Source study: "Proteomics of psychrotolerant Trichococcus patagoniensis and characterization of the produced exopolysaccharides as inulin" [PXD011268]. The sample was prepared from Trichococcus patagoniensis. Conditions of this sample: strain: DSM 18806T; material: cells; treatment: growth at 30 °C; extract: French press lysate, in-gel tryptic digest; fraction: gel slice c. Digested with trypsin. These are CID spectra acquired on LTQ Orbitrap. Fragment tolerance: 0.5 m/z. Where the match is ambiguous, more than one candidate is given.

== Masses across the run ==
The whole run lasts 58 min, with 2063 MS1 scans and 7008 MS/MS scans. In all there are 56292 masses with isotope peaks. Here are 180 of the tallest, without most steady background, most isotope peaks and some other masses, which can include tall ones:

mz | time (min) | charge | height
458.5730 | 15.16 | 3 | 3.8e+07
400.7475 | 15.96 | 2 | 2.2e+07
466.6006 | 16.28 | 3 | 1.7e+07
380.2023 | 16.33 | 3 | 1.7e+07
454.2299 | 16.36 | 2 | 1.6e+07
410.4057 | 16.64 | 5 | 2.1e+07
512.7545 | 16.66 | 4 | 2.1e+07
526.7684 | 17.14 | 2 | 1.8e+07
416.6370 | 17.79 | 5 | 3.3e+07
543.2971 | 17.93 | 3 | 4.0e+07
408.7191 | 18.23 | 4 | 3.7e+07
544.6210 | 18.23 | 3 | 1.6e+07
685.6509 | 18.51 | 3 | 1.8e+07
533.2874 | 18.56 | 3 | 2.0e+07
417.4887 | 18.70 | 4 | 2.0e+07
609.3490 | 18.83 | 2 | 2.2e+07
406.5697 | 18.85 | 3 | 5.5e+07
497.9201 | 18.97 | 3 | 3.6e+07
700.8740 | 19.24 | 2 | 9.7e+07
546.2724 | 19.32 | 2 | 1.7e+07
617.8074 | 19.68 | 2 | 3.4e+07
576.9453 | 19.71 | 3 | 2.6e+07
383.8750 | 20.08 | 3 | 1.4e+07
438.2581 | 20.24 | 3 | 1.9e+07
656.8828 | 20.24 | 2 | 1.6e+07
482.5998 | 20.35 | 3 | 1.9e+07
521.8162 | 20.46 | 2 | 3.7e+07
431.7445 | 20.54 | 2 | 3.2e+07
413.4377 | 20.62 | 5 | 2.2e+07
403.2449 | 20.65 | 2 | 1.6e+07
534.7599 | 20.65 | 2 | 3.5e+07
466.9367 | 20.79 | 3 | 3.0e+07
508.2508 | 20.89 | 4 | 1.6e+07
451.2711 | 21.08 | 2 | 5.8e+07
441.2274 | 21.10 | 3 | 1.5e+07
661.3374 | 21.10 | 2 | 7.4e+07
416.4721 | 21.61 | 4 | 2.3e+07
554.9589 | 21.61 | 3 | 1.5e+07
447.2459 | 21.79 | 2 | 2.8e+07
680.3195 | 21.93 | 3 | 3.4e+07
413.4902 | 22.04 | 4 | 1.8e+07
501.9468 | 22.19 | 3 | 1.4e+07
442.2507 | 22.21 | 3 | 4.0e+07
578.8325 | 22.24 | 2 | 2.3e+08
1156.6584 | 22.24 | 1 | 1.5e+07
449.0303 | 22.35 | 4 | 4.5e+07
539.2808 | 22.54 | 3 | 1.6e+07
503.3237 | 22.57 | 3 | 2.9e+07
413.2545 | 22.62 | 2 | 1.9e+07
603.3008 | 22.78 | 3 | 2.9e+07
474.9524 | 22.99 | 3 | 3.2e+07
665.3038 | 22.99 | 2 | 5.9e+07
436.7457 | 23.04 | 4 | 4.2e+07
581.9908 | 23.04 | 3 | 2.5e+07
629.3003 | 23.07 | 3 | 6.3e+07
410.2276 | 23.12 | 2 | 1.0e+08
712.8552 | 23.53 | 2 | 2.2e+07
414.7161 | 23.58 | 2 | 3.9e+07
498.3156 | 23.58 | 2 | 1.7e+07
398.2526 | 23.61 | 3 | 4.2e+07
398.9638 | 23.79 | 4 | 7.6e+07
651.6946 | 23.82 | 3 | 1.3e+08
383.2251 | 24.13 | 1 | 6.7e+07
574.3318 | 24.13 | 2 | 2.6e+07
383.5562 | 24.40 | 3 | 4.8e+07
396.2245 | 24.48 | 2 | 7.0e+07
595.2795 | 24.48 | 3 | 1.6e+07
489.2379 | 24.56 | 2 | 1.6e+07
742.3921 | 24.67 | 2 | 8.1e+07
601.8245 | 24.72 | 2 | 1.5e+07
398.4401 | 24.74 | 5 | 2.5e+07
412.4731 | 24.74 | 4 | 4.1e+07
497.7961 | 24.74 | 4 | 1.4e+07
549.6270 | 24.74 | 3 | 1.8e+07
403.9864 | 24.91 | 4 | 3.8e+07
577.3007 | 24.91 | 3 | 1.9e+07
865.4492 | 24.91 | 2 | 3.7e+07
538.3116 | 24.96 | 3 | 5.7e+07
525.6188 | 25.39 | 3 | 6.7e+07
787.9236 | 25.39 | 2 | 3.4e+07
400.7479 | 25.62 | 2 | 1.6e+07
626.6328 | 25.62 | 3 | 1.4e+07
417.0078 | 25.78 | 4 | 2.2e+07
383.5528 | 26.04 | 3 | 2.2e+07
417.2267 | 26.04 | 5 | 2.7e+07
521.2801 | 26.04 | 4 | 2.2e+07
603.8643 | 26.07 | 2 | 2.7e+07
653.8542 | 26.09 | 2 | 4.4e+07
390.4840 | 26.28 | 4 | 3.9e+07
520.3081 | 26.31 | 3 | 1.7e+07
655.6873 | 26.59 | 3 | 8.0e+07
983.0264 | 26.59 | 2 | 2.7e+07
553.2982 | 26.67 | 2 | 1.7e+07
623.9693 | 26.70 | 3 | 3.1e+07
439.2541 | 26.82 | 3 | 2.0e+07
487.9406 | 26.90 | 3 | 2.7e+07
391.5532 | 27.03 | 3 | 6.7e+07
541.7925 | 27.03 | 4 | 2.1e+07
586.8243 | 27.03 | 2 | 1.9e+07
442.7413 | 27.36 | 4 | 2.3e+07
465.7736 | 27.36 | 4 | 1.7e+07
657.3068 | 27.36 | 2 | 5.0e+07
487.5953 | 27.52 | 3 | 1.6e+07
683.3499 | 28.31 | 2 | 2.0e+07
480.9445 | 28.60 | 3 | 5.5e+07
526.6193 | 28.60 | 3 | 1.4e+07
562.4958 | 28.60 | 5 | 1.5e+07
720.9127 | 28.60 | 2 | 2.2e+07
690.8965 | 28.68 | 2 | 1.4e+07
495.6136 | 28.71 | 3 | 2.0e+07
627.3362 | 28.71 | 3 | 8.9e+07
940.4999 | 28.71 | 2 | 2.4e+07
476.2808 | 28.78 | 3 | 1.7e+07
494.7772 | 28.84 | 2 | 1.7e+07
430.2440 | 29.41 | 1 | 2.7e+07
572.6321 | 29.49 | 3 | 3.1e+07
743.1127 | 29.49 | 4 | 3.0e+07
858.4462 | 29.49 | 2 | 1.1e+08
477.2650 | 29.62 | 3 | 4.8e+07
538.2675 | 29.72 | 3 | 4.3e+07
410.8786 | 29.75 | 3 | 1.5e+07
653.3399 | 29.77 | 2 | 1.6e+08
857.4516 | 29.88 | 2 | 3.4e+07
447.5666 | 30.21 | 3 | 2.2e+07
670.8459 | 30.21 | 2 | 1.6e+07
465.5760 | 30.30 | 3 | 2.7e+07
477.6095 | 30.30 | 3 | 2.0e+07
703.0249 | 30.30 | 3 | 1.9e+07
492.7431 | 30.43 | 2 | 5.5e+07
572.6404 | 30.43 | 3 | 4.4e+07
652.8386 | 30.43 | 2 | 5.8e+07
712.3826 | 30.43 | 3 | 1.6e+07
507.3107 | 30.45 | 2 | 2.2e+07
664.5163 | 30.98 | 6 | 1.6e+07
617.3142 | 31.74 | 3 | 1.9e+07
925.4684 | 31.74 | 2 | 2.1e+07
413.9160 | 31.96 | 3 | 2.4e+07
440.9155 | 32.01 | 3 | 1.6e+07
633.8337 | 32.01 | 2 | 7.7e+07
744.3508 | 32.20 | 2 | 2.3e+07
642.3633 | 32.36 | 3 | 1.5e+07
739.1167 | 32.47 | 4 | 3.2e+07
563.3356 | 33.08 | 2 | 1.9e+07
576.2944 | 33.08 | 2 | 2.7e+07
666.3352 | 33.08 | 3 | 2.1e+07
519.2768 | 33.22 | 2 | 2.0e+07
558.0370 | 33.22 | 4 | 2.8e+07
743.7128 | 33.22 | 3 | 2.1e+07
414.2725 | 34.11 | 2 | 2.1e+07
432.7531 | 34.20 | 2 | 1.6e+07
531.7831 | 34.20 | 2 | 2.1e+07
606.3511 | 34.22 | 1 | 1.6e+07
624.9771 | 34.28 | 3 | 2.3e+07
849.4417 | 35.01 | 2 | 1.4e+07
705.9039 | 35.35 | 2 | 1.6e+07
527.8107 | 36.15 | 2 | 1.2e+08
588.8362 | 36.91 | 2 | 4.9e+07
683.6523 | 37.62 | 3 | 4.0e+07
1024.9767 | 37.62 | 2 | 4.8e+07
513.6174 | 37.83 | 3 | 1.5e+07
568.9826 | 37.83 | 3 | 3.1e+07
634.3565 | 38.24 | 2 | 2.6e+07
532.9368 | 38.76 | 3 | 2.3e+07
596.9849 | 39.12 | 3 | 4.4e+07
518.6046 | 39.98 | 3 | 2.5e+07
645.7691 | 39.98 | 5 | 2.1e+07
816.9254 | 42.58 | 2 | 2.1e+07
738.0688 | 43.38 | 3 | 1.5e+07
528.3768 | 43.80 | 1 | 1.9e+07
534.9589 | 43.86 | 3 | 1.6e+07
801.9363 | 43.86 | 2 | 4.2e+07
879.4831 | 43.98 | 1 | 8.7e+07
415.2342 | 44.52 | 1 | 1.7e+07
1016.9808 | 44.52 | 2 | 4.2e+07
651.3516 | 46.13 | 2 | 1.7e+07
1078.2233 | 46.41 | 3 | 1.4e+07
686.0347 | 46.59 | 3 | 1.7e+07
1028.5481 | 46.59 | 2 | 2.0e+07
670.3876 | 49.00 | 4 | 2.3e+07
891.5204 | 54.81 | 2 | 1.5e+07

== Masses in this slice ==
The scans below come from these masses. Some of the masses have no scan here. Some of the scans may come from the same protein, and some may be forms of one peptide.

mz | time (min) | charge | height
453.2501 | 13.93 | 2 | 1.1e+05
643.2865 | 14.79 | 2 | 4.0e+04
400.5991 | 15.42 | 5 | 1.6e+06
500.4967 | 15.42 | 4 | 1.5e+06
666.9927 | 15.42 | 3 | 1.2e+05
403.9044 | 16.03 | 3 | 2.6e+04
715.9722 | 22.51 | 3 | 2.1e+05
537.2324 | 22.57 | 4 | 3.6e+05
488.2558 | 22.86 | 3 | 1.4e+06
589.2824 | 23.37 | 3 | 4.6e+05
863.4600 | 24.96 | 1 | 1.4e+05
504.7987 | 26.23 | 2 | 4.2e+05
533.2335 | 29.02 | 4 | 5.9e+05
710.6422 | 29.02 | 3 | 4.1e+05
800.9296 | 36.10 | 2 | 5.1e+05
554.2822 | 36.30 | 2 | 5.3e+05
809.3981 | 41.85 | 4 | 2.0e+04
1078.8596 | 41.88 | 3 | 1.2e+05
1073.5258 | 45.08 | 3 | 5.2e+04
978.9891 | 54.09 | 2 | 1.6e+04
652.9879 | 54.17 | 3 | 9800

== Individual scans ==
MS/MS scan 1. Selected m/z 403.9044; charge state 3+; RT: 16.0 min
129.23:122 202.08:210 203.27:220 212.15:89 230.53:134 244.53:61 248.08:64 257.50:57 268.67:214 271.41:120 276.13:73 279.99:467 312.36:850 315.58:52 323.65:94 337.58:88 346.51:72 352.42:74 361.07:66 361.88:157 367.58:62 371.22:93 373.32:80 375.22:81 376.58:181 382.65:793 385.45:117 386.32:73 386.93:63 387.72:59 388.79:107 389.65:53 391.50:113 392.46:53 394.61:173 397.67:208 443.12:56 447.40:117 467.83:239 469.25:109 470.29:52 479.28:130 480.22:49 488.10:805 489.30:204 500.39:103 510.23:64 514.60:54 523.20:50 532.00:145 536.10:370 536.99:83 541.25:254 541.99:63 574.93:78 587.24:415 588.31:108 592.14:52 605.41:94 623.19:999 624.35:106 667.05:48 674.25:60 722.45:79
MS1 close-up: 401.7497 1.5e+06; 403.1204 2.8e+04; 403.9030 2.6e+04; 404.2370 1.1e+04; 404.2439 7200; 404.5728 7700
Likeliest peptide: M[Oxidation]KIVVSGFKGK - 99%
From: 4-hydroxy-tetrahydrodipicolinate reductase (dapB, A0A2T5ILL8)
Peaks accounted for: 623.19 -> y6+, 312.36 -> y6++ or y9+++, 488.10 -> b4+, 587.24 -> b5+, 536.10 -> y5+, 467.83 -> y9++, 268.67 -> y5++, 489.30 -> b4+ 13C, 361.88 -> y7++, 532.00 -> y10++ or b10++, 479.28 -> y4+, 588.31 -> b5+ 13C, 624.35 -> y6+ 13C, 337.58 -> b6++, 536.99 -> y5+ 13C, 276.13 -> b2+, 361.07 -> a3+, 248.08 -> a2+, 244.53 -> b4++, 674.25 -> b6+, 480.22 -> y4+ 13C

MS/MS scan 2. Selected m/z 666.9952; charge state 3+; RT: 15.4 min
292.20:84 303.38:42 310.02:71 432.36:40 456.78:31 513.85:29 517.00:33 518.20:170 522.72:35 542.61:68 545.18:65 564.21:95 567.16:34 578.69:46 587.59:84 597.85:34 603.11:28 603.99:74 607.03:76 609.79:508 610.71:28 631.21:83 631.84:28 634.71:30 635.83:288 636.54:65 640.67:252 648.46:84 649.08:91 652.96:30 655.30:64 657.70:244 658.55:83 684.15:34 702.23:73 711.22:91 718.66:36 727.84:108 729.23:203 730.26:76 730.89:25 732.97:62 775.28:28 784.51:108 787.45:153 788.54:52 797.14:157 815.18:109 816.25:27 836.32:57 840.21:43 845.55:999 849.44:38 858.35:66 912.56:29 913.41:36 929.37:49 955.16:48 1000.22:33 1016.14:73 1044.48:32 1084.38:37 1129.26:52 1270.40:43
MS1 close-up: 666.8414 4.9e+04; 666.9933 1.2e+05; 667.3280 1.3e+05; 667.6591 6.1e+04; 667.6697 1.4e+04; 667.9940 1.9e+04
Likeliest peptide: GDHPQGHPEEKELIEGAR - 99%
From: 4-hydroxy-tetrahydrodipicolinate reductase (dapB, A0A2T5ILL8)
Peaks accounted for: 845.55 -> y15++, 609.79 -> y16+++, 635.83 -> y11++, 729.23 -> b7+, 518.20 -> b5-NH3+, 797.14 -> y14++, 787.45 -> y7+, 727.84 -> b13++, 784.51 -> b14++, 564.21 -> y15+++ or a6+, 711.22 -> b7-H2O+, 587.59 -> y10++, 292.20 -> b3-H2O+, 607.03 -> b11++, 730.26 -> b7+ 13C, 310.02 -> b3+, 545.18 -> y5+, 732.97 -> y13++, 788.54 -> y7+ 13C, 303.38 -> y3+, 432.36 -> y4+, 1084.38 -> b10+, 522.72 -> y9++, 1044.48 -> y9+

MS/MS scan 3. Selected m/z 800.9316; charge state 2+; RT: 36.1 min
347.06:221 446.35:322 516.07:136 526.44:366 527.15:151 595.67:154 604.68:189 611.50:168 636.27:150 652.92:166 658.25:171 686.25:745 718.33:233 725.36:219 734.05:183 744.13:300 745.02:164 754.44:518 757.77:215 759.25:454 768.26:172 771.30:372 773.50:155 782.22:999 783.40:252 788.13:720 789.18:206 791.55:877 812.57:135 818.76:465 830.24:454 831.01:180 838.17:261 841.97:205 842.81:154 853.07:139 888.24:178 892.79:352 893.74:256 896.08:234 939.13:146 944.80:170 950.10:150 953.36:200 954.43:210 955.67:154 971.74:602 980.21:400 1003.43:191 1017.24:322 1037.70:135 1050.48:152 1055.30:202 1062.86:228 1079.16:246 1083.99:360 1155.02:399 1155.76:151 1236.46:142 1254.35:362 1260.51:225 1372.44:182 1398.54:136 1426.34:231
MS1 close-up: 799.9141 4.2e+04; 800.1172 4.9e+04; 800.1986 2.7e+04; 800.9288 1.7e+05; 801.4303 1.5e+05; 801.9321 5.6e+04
Likeliest peptide: ALTNEEIAEIAVATR - 99%
From: Histidinol phosphate aminotransferase (C8U37_12040, A0A2T5ID98)
Peaks accounted for: 791.55 -> parent-H2O++, 830.24 -> y8+, 759.25 -> y7+, 771.30 -> b7+, 1254.35 -> b12+, 446.35 -> y4+, 347.06 -> y3+, 954.43 -> b9-NH3+, 953.36 -> b9-H2O+, 658.25 -> b6+, 1236.46 -> b12-H2O+, 1398.54 -> y13-H2O+ or a14+

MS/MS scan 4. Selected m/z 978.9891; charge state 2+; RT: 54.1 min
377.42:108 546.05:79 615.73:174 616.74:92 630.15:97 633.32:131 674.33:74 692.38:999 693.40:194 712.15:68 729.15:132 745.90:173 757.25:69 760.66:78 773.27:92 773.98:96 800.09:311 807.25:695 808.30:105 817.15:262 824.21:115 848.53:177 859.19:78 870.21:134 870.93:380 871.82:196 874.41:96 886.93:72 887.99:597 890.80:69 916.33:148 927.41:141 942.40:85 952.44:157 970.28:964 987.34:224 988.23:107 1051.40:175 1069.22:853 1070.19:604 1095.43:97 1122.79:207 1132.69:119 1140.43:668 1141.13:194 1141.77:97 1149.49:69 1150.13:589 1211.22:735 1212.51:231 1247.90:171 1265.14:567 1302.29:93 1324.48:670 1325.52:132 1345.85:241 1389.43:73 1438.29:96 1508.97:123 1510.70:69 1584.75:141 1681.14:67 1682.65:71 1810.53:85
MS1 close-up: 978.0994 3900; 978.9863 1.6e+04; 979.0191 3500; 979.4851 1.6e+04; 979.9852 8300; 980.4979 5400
Likeliest peptide: QEDFILAAVYDPFATEK - 99%
From: 4-hydroxy-tetrahydrodipicolinate reductase (dapB, A0A2T5ILL8)
Peaks accounted for: 692.38 -> y6+, 1069.22 -> y9+, 1211.22 -> y11+, 807.25 -> y7+, 1324.48 -> y12+, 1140.43 -> y10+, 1070.19 -> y9+ 13C, 887.99 -> b8+, 1150.13 -> b10+, 1265.14 -> b11+, 800.09 -> b7-NH3+, 817.15 -> b7+, 987.34 -> b9+, 693.40 -> y6+ 13C, 745.90 -> b6+, 1584.75 -> y14+, 870.21 -> b8-H2O+, 729.15 -> b6-NH3+, 1325.52 -> y12+ 13C, 988.23 -> b9+ 13C, 808.30 -> y7+ 13C, 1810.53 -> b16+, 674.33 -> y6-H2O+, 1682.65 -> y15-NH3+

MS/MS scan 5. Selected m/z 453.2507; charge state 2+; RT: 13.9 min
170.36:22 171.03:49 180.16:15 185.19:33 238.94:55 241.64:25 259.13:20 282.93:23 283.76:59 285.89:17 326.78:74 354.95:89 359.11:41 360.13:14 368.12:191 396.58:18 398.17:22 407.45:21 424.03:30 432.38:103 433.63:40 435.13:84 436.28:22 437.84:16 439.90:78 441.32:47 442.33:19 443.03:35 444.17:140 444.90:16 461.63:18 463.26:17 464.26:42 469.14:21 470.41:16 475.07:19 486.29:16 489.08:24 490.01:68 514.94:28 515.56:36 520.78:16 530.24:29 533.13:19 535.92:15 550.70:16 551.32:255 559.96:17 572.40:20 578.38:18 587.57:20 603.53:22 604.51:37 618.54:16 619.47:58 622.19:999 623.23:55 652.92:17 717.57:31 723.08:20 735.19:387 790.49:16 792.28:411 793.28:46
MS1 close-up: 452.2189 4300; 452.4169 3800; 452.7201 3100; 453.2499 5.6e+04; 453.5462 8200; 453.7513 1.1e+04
Likeliest peptide: IGIASSTEK - 99%
From: Histidinol phosphate aminotransferase (C8U37_12040, A0A2T5ID98)
Peaks accounted for: 622.19 -> y6+, 792.28 -> y8+, 735.19 -> y7+, 551.32 -> y5+, 368.12 -> y7++, 444.17 -> parent-H2O++, 354.95 -> b4+, 623.23 -> y6+ 13C, 171.03 -> b2+, 793.28 -> y8+ 13C, 464.26 -> y4+, 424.03 -> b5-H2O+

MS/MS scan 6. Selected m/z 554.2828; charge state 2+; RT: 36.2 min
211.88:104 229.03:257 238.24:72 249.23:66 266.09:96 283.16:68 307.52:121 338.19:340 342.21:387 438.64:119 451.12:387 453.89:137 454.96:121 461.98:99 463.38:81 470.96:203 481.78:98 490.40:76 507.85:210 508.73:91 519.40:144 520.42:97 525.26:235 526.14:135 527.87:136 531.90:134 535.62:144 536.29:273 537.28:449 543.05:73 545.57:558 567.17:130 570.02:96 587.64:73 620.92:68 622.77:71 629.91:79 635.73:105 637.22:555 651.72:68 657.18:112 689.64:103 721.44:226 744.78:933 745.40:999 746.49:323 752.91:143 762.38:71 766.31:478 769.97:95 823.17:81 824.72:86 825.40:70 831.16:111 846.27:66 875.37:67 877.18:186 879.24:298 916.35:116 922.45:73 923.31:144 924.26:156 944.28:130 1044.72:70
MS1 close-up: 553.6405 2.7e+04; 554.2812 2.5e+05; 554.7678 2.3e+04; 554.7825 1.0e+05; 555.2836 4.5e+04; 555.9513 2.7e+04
Likeliest peptide: NNLEWLYR - 99%
From: N-acetylglucosaminyldiphosphoundecaprenol N-acetyl-beta-D-mannosaminyltransferase (C8U37_10236, A0A2T5IQ26)
Peaks accounted for: 545.57 -> parent-H2O++, 637.22 -> y4+, 766.31 -> y5+, 451.12 -> y3+, 342.21 -> b3+, 338.19 -> y2+, 879.24 -> y6+, 229.03 -> b2+, 470.96 -> b4+, 916.35 -> b7-NH3+, 657.18 -> b5+, 211.88 -> b2-NH3+

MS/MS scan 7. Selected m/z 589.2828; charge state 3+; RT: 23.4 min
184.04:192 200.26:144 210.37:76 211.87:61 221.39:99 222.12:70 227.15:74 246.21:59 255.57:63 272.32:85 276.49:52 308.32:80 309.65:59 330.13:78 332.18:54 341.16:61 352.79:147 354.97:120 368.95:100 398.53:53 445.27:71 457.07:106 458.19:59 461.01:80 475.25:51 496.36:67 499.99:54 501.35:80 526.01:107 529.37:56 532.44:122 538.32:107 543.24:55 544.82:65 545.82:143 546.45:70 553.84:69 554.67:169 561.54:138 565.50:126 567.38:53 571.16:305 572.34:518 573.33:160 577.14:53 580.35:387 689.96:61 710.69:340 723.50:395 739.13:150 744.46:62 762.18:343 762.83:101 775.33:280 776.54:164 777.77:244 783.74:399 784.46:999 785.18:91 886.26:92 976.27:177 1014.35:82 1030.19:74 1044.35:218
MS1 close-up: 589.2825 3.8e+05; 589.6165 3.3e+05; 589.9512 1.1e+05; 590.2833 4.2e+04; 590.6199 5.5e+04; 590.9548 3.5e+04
Likeliest peptide: none found

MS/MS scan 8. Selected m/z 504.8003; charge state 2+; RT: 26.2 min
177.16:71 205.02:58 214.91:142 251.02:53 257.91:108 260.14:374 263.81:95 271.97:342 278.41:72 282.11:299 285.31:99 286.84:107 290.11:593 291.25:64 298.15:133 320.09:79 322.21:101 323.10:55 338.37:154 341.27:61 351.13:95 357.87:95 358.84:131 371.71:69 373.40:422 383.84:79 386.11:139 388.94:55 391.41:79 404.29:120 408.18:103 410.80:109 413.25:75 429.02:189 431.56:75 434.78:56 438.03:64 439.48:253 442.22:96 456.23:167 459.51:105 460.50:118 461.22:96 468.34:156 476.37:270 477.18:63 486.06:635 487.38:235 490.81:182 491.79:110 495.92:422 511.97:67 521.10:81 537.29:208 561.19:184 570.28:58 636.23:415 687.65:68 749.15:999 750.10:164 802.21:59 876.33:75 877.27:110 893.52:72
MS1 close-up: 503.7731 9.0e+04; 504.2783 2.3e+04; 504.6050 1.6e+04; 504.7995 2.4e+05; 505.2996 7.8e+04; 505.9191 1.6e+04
Likeliest peptide: MKIVVSGFK - 98%
From: 4-hydroxy-tetrahydrodipicolinate reductase (dapB, A0A2T5ILL8)
Peaks accounted for: 749.15 -> y7+, 373.40 -> b3+, 495.92 -> parent-H2O++, 636.23 -> y6+, 260.14 -> b2+, 439.48 -> y8++, 537.29 -> y5+, 750.10 -> y7+ 13C, 351.13 -> y3+

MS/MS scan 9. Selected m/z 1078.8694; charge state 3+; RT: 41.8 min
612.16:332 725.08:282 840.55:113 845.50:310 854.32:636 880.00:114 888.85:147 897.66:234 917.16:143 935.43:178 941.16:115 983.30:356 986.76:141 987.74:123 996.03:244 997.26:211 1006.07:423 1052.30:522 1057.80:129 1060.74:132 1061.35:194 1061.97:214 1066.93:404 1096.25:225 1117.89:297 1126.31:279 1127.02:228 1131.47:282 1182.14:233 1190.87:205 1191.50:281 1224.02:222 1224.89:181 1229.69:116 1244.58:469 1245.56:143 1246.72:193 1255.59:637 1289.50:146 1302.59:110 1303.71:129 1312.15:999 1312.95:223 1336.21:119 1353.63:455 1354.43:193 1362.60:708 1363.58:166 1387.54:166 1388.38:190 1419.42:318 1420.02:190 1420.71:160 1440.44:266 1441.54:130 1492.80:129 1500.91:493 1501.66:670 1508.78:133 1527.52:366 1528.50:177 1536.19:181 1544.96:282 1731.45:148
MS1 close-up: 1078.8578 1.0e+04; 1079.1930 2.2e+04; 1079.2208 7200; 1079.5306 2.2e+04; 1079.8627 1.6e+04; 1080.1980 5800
Likeliest peptide: FALENGM[Oxidation]RPVIGTTGFSSEQLEELTNYSK - 99%
From: 4-hydroxy-tetrahydrodipicolinate reductase (dapB, A0A2T5ILL8)
Peaks accounted for: 1312.15 -> b24++, 1362.60 -> b25++, 1501.66 -> b27++, 1255.59 -> b23++, 854.32 -> y7+, 1052.30 -> y19++, 1244.58 -> b11+, 1353.63 -> y11+, 1006.07 -> b19++, 1527.52 -> y13+, 983.30 -> y8+, 612.16 -> y5+, 1419.42 -> b26++, 845.50 -> b16-H2O++, 725.08 -> y6+, 1544.96 -> b28++, 1131.47 -> b10+, 1191.50 -> b22++, 1126.31 -> b21++, 1440.44 -> y12+, 996.03 -> y18++, 1182.14 -> b22-H2O++, 1096.25 -> y9+, 935.43 -> b8+, 1528.50 -> y13+ 13C, 1387.54 -> y25++, 888.85 -> b17-H2O++, 1245.56 -> b11+ 13C, 917.16 -> y16++ or b8-H2O+, 1508.78 -> y27++, 1441.54 -> y12+ 13C

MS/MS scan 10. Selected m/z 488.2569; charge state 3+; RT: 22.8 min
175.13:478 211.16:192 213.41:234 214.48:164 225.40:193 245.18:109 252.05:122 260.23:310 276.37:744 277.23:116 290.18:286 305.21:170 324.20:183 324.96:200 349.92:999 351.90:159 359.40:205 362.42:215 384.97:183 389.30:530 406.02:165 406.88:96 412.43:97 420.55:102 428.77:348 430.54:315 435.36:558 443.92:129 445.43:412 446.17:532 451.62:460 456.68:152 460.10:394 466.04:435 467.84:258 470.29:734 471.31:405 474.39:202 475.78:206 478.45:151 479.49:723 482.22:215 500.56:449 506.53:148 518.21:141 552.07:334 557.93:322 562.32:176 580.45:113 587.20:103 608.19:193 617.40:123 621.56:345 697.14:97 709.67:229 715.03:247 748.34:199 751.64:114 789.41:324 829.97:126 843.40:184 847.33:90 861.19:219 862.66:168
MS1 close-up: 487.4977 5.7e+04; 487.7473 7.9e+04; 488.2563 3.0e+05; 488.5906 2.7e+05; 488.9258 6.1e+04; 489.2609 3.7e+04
Likeliest peptide: no reliable match

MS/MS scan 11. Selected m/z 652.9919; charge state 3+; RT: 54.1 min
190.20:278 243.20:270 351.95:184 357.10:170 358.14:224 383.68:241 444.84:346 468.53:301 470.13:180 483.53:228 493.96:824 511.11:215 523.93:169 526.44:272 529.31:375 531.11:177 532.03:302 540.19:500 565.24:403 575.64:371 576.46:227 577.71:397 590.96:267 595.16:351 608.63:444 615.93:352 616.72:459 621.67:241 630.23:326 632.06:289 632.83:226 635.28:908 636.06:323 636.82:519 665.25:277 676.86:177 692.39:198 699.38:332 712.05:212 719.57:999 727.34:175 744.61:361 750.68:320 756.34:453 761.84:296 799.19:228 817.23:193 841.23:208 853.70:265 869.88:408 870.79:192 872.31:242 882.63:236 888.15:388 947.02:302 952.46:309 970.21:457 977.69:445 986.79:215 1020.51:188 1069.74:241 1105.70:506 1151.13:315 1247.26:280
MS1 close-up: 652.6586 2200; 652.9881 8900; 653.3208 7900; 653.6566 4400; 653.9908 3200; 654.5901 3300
The same neutral mass as scan 4, at another charge and at about the same time. The peaks in common include that scan's b7+, b8+ and y6+.
Likeliest peptide: QEDFILAAVYDPFATEK - 90%
From: 4-hydroxy-tetrahydrodipicolinate reductase (dapB, A0A2T5ILL8)
Peaks accounted for: 719.57 -> y13++, 493.96 -> b9++, 970.21 -> y8+, 888.15 -> b8+, 575.64 -> b10++, 595.16 -> y5+, 444.84 -> b8++, 799.19 -> b7-H2O+, 841.23 -> b15++ or y15-H2O++, 692.39 -> y6+, 817.23 -> b7+

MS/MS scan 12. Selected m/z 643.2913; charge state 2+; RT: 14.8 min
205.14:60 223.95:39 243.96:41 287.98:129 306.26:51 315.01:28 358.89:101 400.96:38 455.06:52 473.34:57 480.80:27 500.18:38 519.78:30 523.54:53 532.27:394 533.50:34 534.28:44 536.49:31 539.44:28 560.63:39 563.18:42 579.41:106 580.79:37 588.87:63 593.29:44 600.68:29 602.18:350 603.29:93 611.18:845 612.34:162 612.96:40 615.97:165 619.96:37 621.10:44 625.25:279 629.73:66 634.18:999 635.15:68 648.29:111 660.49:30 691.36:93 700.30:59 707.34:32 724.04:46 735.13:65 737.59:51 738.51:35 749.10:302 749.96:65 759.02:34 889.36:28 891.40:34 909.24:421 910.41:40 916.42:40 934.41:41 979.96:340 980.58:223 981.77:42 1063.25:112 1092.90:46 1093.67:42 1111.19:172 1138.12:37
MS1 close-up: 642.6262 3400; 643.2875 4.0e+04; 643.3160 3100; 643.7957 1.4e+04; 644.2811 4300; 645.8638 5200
Likeliest peptide: M[Oxidation]GTAC[Carbamidomethyl]TNM[Oxidation]VLR - 99%
From: 4-hydroxy-tetrahydrodipicolinate reductase (dapB, A0A2T5ILL8)
Peaks accounted for: 634.18 -> parent-H2O++, 909.24 -> y7+, 532.27 -> y9-H2O++, 749.10 -> y6+, 980.58 -> y8+, 1111.19 -> b10+, 287.98 -> y2+ or b3-H2O+, 1063.25 -> y9-H2O+, 648.29 -> y5+, 358.89 -> b4-H2O+, 735.13 -> b7-NH3+, 749.96 -> y6+ 13C, 455.06 -> y7++, 534.28 -> y4+, 981.77 -> y8+ 13C, 910.41 -> y7+ 13C, 619.96 -> b6-H2O+

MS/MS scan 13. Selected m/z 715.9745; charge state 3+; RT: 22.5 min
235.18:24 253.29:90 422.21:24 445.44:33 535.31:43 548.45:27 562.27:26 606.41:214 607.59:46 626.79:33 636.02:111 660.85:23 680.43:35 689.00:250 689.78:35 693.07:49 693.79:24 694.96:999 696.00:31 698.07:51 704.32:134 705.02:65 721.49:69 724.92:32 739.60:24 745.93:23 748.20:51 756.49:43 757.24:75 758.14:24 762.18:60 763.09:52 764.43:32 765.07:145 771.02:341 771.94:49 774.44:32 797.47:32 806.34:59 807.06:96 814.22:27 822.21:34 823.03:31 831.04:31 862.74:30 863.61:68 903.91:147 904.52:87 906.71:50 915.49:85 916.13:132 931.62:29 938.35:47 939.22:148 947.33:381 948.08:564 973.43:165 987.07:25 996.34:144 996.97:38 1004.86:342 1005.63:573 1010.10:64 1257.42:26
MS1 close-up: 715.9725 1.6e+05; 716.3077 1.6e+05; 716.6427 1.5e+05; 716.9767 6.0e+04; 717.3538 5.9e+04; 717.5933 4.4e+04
Likeliest peptide: HDSYDRDSFM[Oxidation]NGVALSC[Carbamidomethyl]R - 99%
From: 4-hydroxy-tetrahydrodipicolinate reductase (dapB, A0A2T5ILL8)
Peaks accounted for: 947.33 -> y16++, 1004.86 -> y17++, 771.02 -> b13++, 606.41 -> y5+, 903.91 -> y15++, 765.07 -> y13++, 996.34 -> y17-H2O++ or y17-NH3++, 636.02 -> b10++, 253.29 -> b2+, 721.49 -> b12++, 806.34 -> b14++, 906.71 -> b16++, 693.07 -> b11++, 607.59 -> y5+ 13C, 535.31 -> y4+, 445.44 -> b7++, 774.44 -> b6+, 562.27 -> b9++, 422.21 -> y3+, 235.18 -> b2-H2O+

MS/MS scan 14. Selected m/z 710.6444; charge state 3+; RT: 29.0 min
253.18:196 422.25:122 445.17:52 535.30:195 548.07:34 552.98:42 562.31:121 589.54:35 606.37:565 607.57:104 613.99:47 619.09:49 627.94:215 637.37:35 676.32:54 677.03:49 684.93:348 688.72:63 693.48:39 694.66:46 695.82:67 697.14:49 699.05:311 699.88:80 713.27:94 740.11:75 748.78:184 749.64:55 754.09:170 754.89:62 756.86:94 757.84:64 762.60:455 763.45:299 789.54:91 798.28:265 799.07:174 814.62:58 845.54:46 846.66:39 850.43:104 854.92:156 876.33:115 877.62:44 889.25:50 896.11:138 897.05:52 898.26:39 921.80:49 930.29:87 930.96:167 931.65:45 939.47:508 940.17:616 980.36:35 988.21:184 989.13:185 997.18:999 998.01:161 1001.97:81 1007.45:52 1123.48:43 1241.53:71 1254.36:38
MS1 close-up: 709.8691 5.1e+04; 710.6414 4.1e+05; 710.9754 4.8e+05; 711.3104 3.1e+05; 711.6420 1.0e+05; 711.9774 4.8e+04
Against scan 13, this peptide measures about 15.99 Da lighter. Shared peaks include scan 13's b2+, b7++, b9++, y3+, y4+ and y5+. Shifted by that mass, divided by the ion's charge: scan 13's b10++ to 627.94, b11++ to 684.93, b12++ to 713.27, b14++ to 798.28, y13++ to 756.86.
Likeliest peptide: HDSYDRDSFMNGVALSC[Carbamidomethyl]R - 99%
From: 4-hydroxy-tetrahydrodipicolinate reductase (dapB, A0A2T5ILL8)
Peaks accounted for: 997.18 -> y17++, 606.37 -> y5+, 939.47 -> y16++, 762.60 -> y7+, 684.93 -> b11++, 798.28 -> b14++, 627.94 -> b10++, 253.18 -> b2+, 535.30 -> y4+, 988.21 -> y17-H2O++, 754.09 -> b13-H2O++, 854.92 -> b15++, 896.11 -> y15++, 422.25 -> y3+, 562.31 -> b9++, 607.57 -> y5+ 13C, 756.86 -> y13++, 713.27 -> b12++, 789.54 -> b14-H2O++, 1241.53 -> y11+, 814.62 -> y14++, 1007.45 -> y9+, 445.17 -> b7++, 1123.48 -> b9+

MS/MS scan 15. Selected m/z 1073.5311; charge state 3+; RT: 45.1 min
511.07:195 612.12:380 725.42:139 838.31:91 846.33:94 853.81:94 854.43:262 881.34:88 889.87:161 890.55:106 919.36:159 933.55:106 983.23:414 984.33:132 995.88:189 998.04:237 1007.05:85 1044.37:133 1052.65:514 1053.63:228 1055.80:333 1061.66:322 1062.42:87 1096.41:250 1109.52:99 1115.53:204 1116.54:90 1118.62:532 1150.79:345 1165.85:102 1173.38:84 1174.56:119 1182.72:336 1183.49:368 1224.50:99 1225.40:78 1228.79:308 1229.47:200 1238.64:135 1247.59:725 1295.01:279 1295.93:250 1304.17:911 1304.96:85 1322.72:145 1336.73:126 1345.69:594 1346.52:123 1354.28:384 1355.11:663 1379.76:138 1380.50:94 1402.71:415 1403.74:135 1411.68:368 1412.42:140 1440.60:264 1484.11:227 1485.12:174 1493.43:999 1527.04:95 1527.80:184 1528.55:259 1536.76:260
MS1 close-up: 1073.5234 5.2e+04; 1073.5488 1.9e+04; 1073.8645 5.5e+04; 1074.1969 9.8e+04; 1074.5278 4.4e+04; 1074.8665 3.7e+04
Compared with scan 9, this peptide measures about 16.01 Da lighter. Recurring here: scan 9's y5+, y6+, y7+, y8+, y9+, y12+, y18++ and y19++. Shifted by that mass, divided by the ion's charge: scan 9's b8+ to 919.36, b10+ to 1115.53, b19++ to 998.04, b21++ to 1118.62, b22++ to 1183.49.
Likeliest peptide: FALENGMRPVIGTTGFSSEQLEELTNYSK - 99%
From: 4-hydroxy-tetrahydrodipicolinate reductase (dapB, A0A2T5ILL8)
Peaks accounted for: 1493.43 -> b27++, 1304.17 -> b24++, 1247.59 -> b23++, 1355.11 -> b25++, 1345.69 -> b25-H2O++, 1118.62 -> b21++, 1052.65 -> y19++, 1402.71 -> b26-H2O++, 983.23 -> y8+, 612.12 -> y5+, 1183.49 -> b22++, 1411.68 -> b26++, 1150.79 -> y21++, 1061.66 -> b20++, 1228.79 -> y22++, 1295.01 -> b24-H2O++, 1440.60 -> y12+, 854.43 -> y7+, 1096.41 -> y9+, 998.04 -> b19++, 1484.11 -> b27-H2O++, 1115.53 -> b10+, 511.07 -> y4+, 995.88 -> y18++, 889.87 -> b17++, 919.36 -> b8+, 1322.72 -> y24++, 725.42 -> y6+, 1379.76 -> y25++, 1238.64 -> b23-H2O++, 984.33 -> y8+ 13C, 933.55 -> b18++, 1109.52 -> b21-H2O++, 1224.50 -> y10+, 846.33 -> b16++, 1116.54 -> b10+ 13C, 1225.40 -> y10+ 13C

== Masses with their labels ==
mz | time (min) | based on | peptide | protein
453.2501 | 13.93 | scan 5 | IGIASSTEK | Histidinol phosphate aminotransferase (A0A2T5ID98)
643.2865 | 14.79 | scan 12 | M[Oxidation]GTAC[Carbamidomethyl]TNM[Oxidation]VLR | dapB
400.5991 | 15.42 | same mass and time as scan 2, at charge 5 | GDHPQGHPEEKELIEGAR | dapB
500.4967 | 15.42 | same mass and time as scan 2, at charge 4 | GDHPQGHPEEKELIEGAR | dapB
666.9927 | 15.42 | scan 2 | GDHPQGHPEEKELIEGAR | dapB
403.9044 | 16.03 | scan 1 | M[Oxidation]KIVVSGFKGK | dapB
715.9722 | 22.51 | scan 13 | HDSYDRDSFM[Oxidation]NGVALSC[Carbamidomethyl]R | dapB
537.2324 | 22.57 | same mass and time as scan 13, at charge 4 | HDSYDRDSFM[Oxidation]NGVALSC[Carbamidomethyl]R | dapB
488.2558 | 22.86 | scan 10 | unlabelled | -
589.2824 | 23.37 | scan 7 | unlabelled | -
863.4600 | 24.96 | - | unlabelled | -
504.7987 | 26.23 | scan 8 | MKIVVSGFK | dapB
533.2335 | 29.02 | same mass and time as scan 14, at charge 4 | HDSYDRDSFMNGVALSC[Carbamidomethyl]R | dapB
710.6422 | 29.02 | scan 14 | HDSYDRDSFMNGVALSC[Carbamidomethyl]R | dapB
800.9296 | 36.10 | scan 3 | ALTNEEIAEIAVATR | Histidinol phosphate aminotransferase (A0A2T5ID98)
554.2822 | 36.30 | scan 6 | NNLEWLYR | N-acetylglucosaminyldiphosphoundecaprenol N-acetyl-beta-D-mannosaminyltransferase (A0A2T5IQ26)
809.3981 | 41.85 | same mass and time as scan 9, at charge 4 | FALENGM[Oxidation]RPVIGTTGFSSEQLEELTNYSK | dapB
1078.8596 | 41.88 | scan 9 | FALENGM[Oxidation]RPVIGTTGFSSEQLEELTNYSK | dapB
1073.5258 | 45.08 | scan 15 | FALENGMRPVIGTTGFSSEQLEELTNYSK | dapB
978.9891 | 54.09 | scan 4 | QEDFILAAVYDPFATEK | dapB
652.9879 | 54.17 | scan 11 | QEDFILAAVYDPFATEK | dapB

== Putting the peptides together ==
- Scans 1, 2, 4, 8, 9, 11, 12, 13, 14 and 15: 7 peptides of 4-hydroxy-tetrahydrodipicolinate reductase (dapB, A0A2T5ILL8). These scans cover residues 1-39, 85-113, 176-193 and 229-246 of its 262 residues.
- Scans 3 and 5: 2 peptides of Histidinol phosphate aminotransferase (C8U37_12040, A0A2T5ID98). These scans cover residues 13-27 and 196-204 of its 332 residues.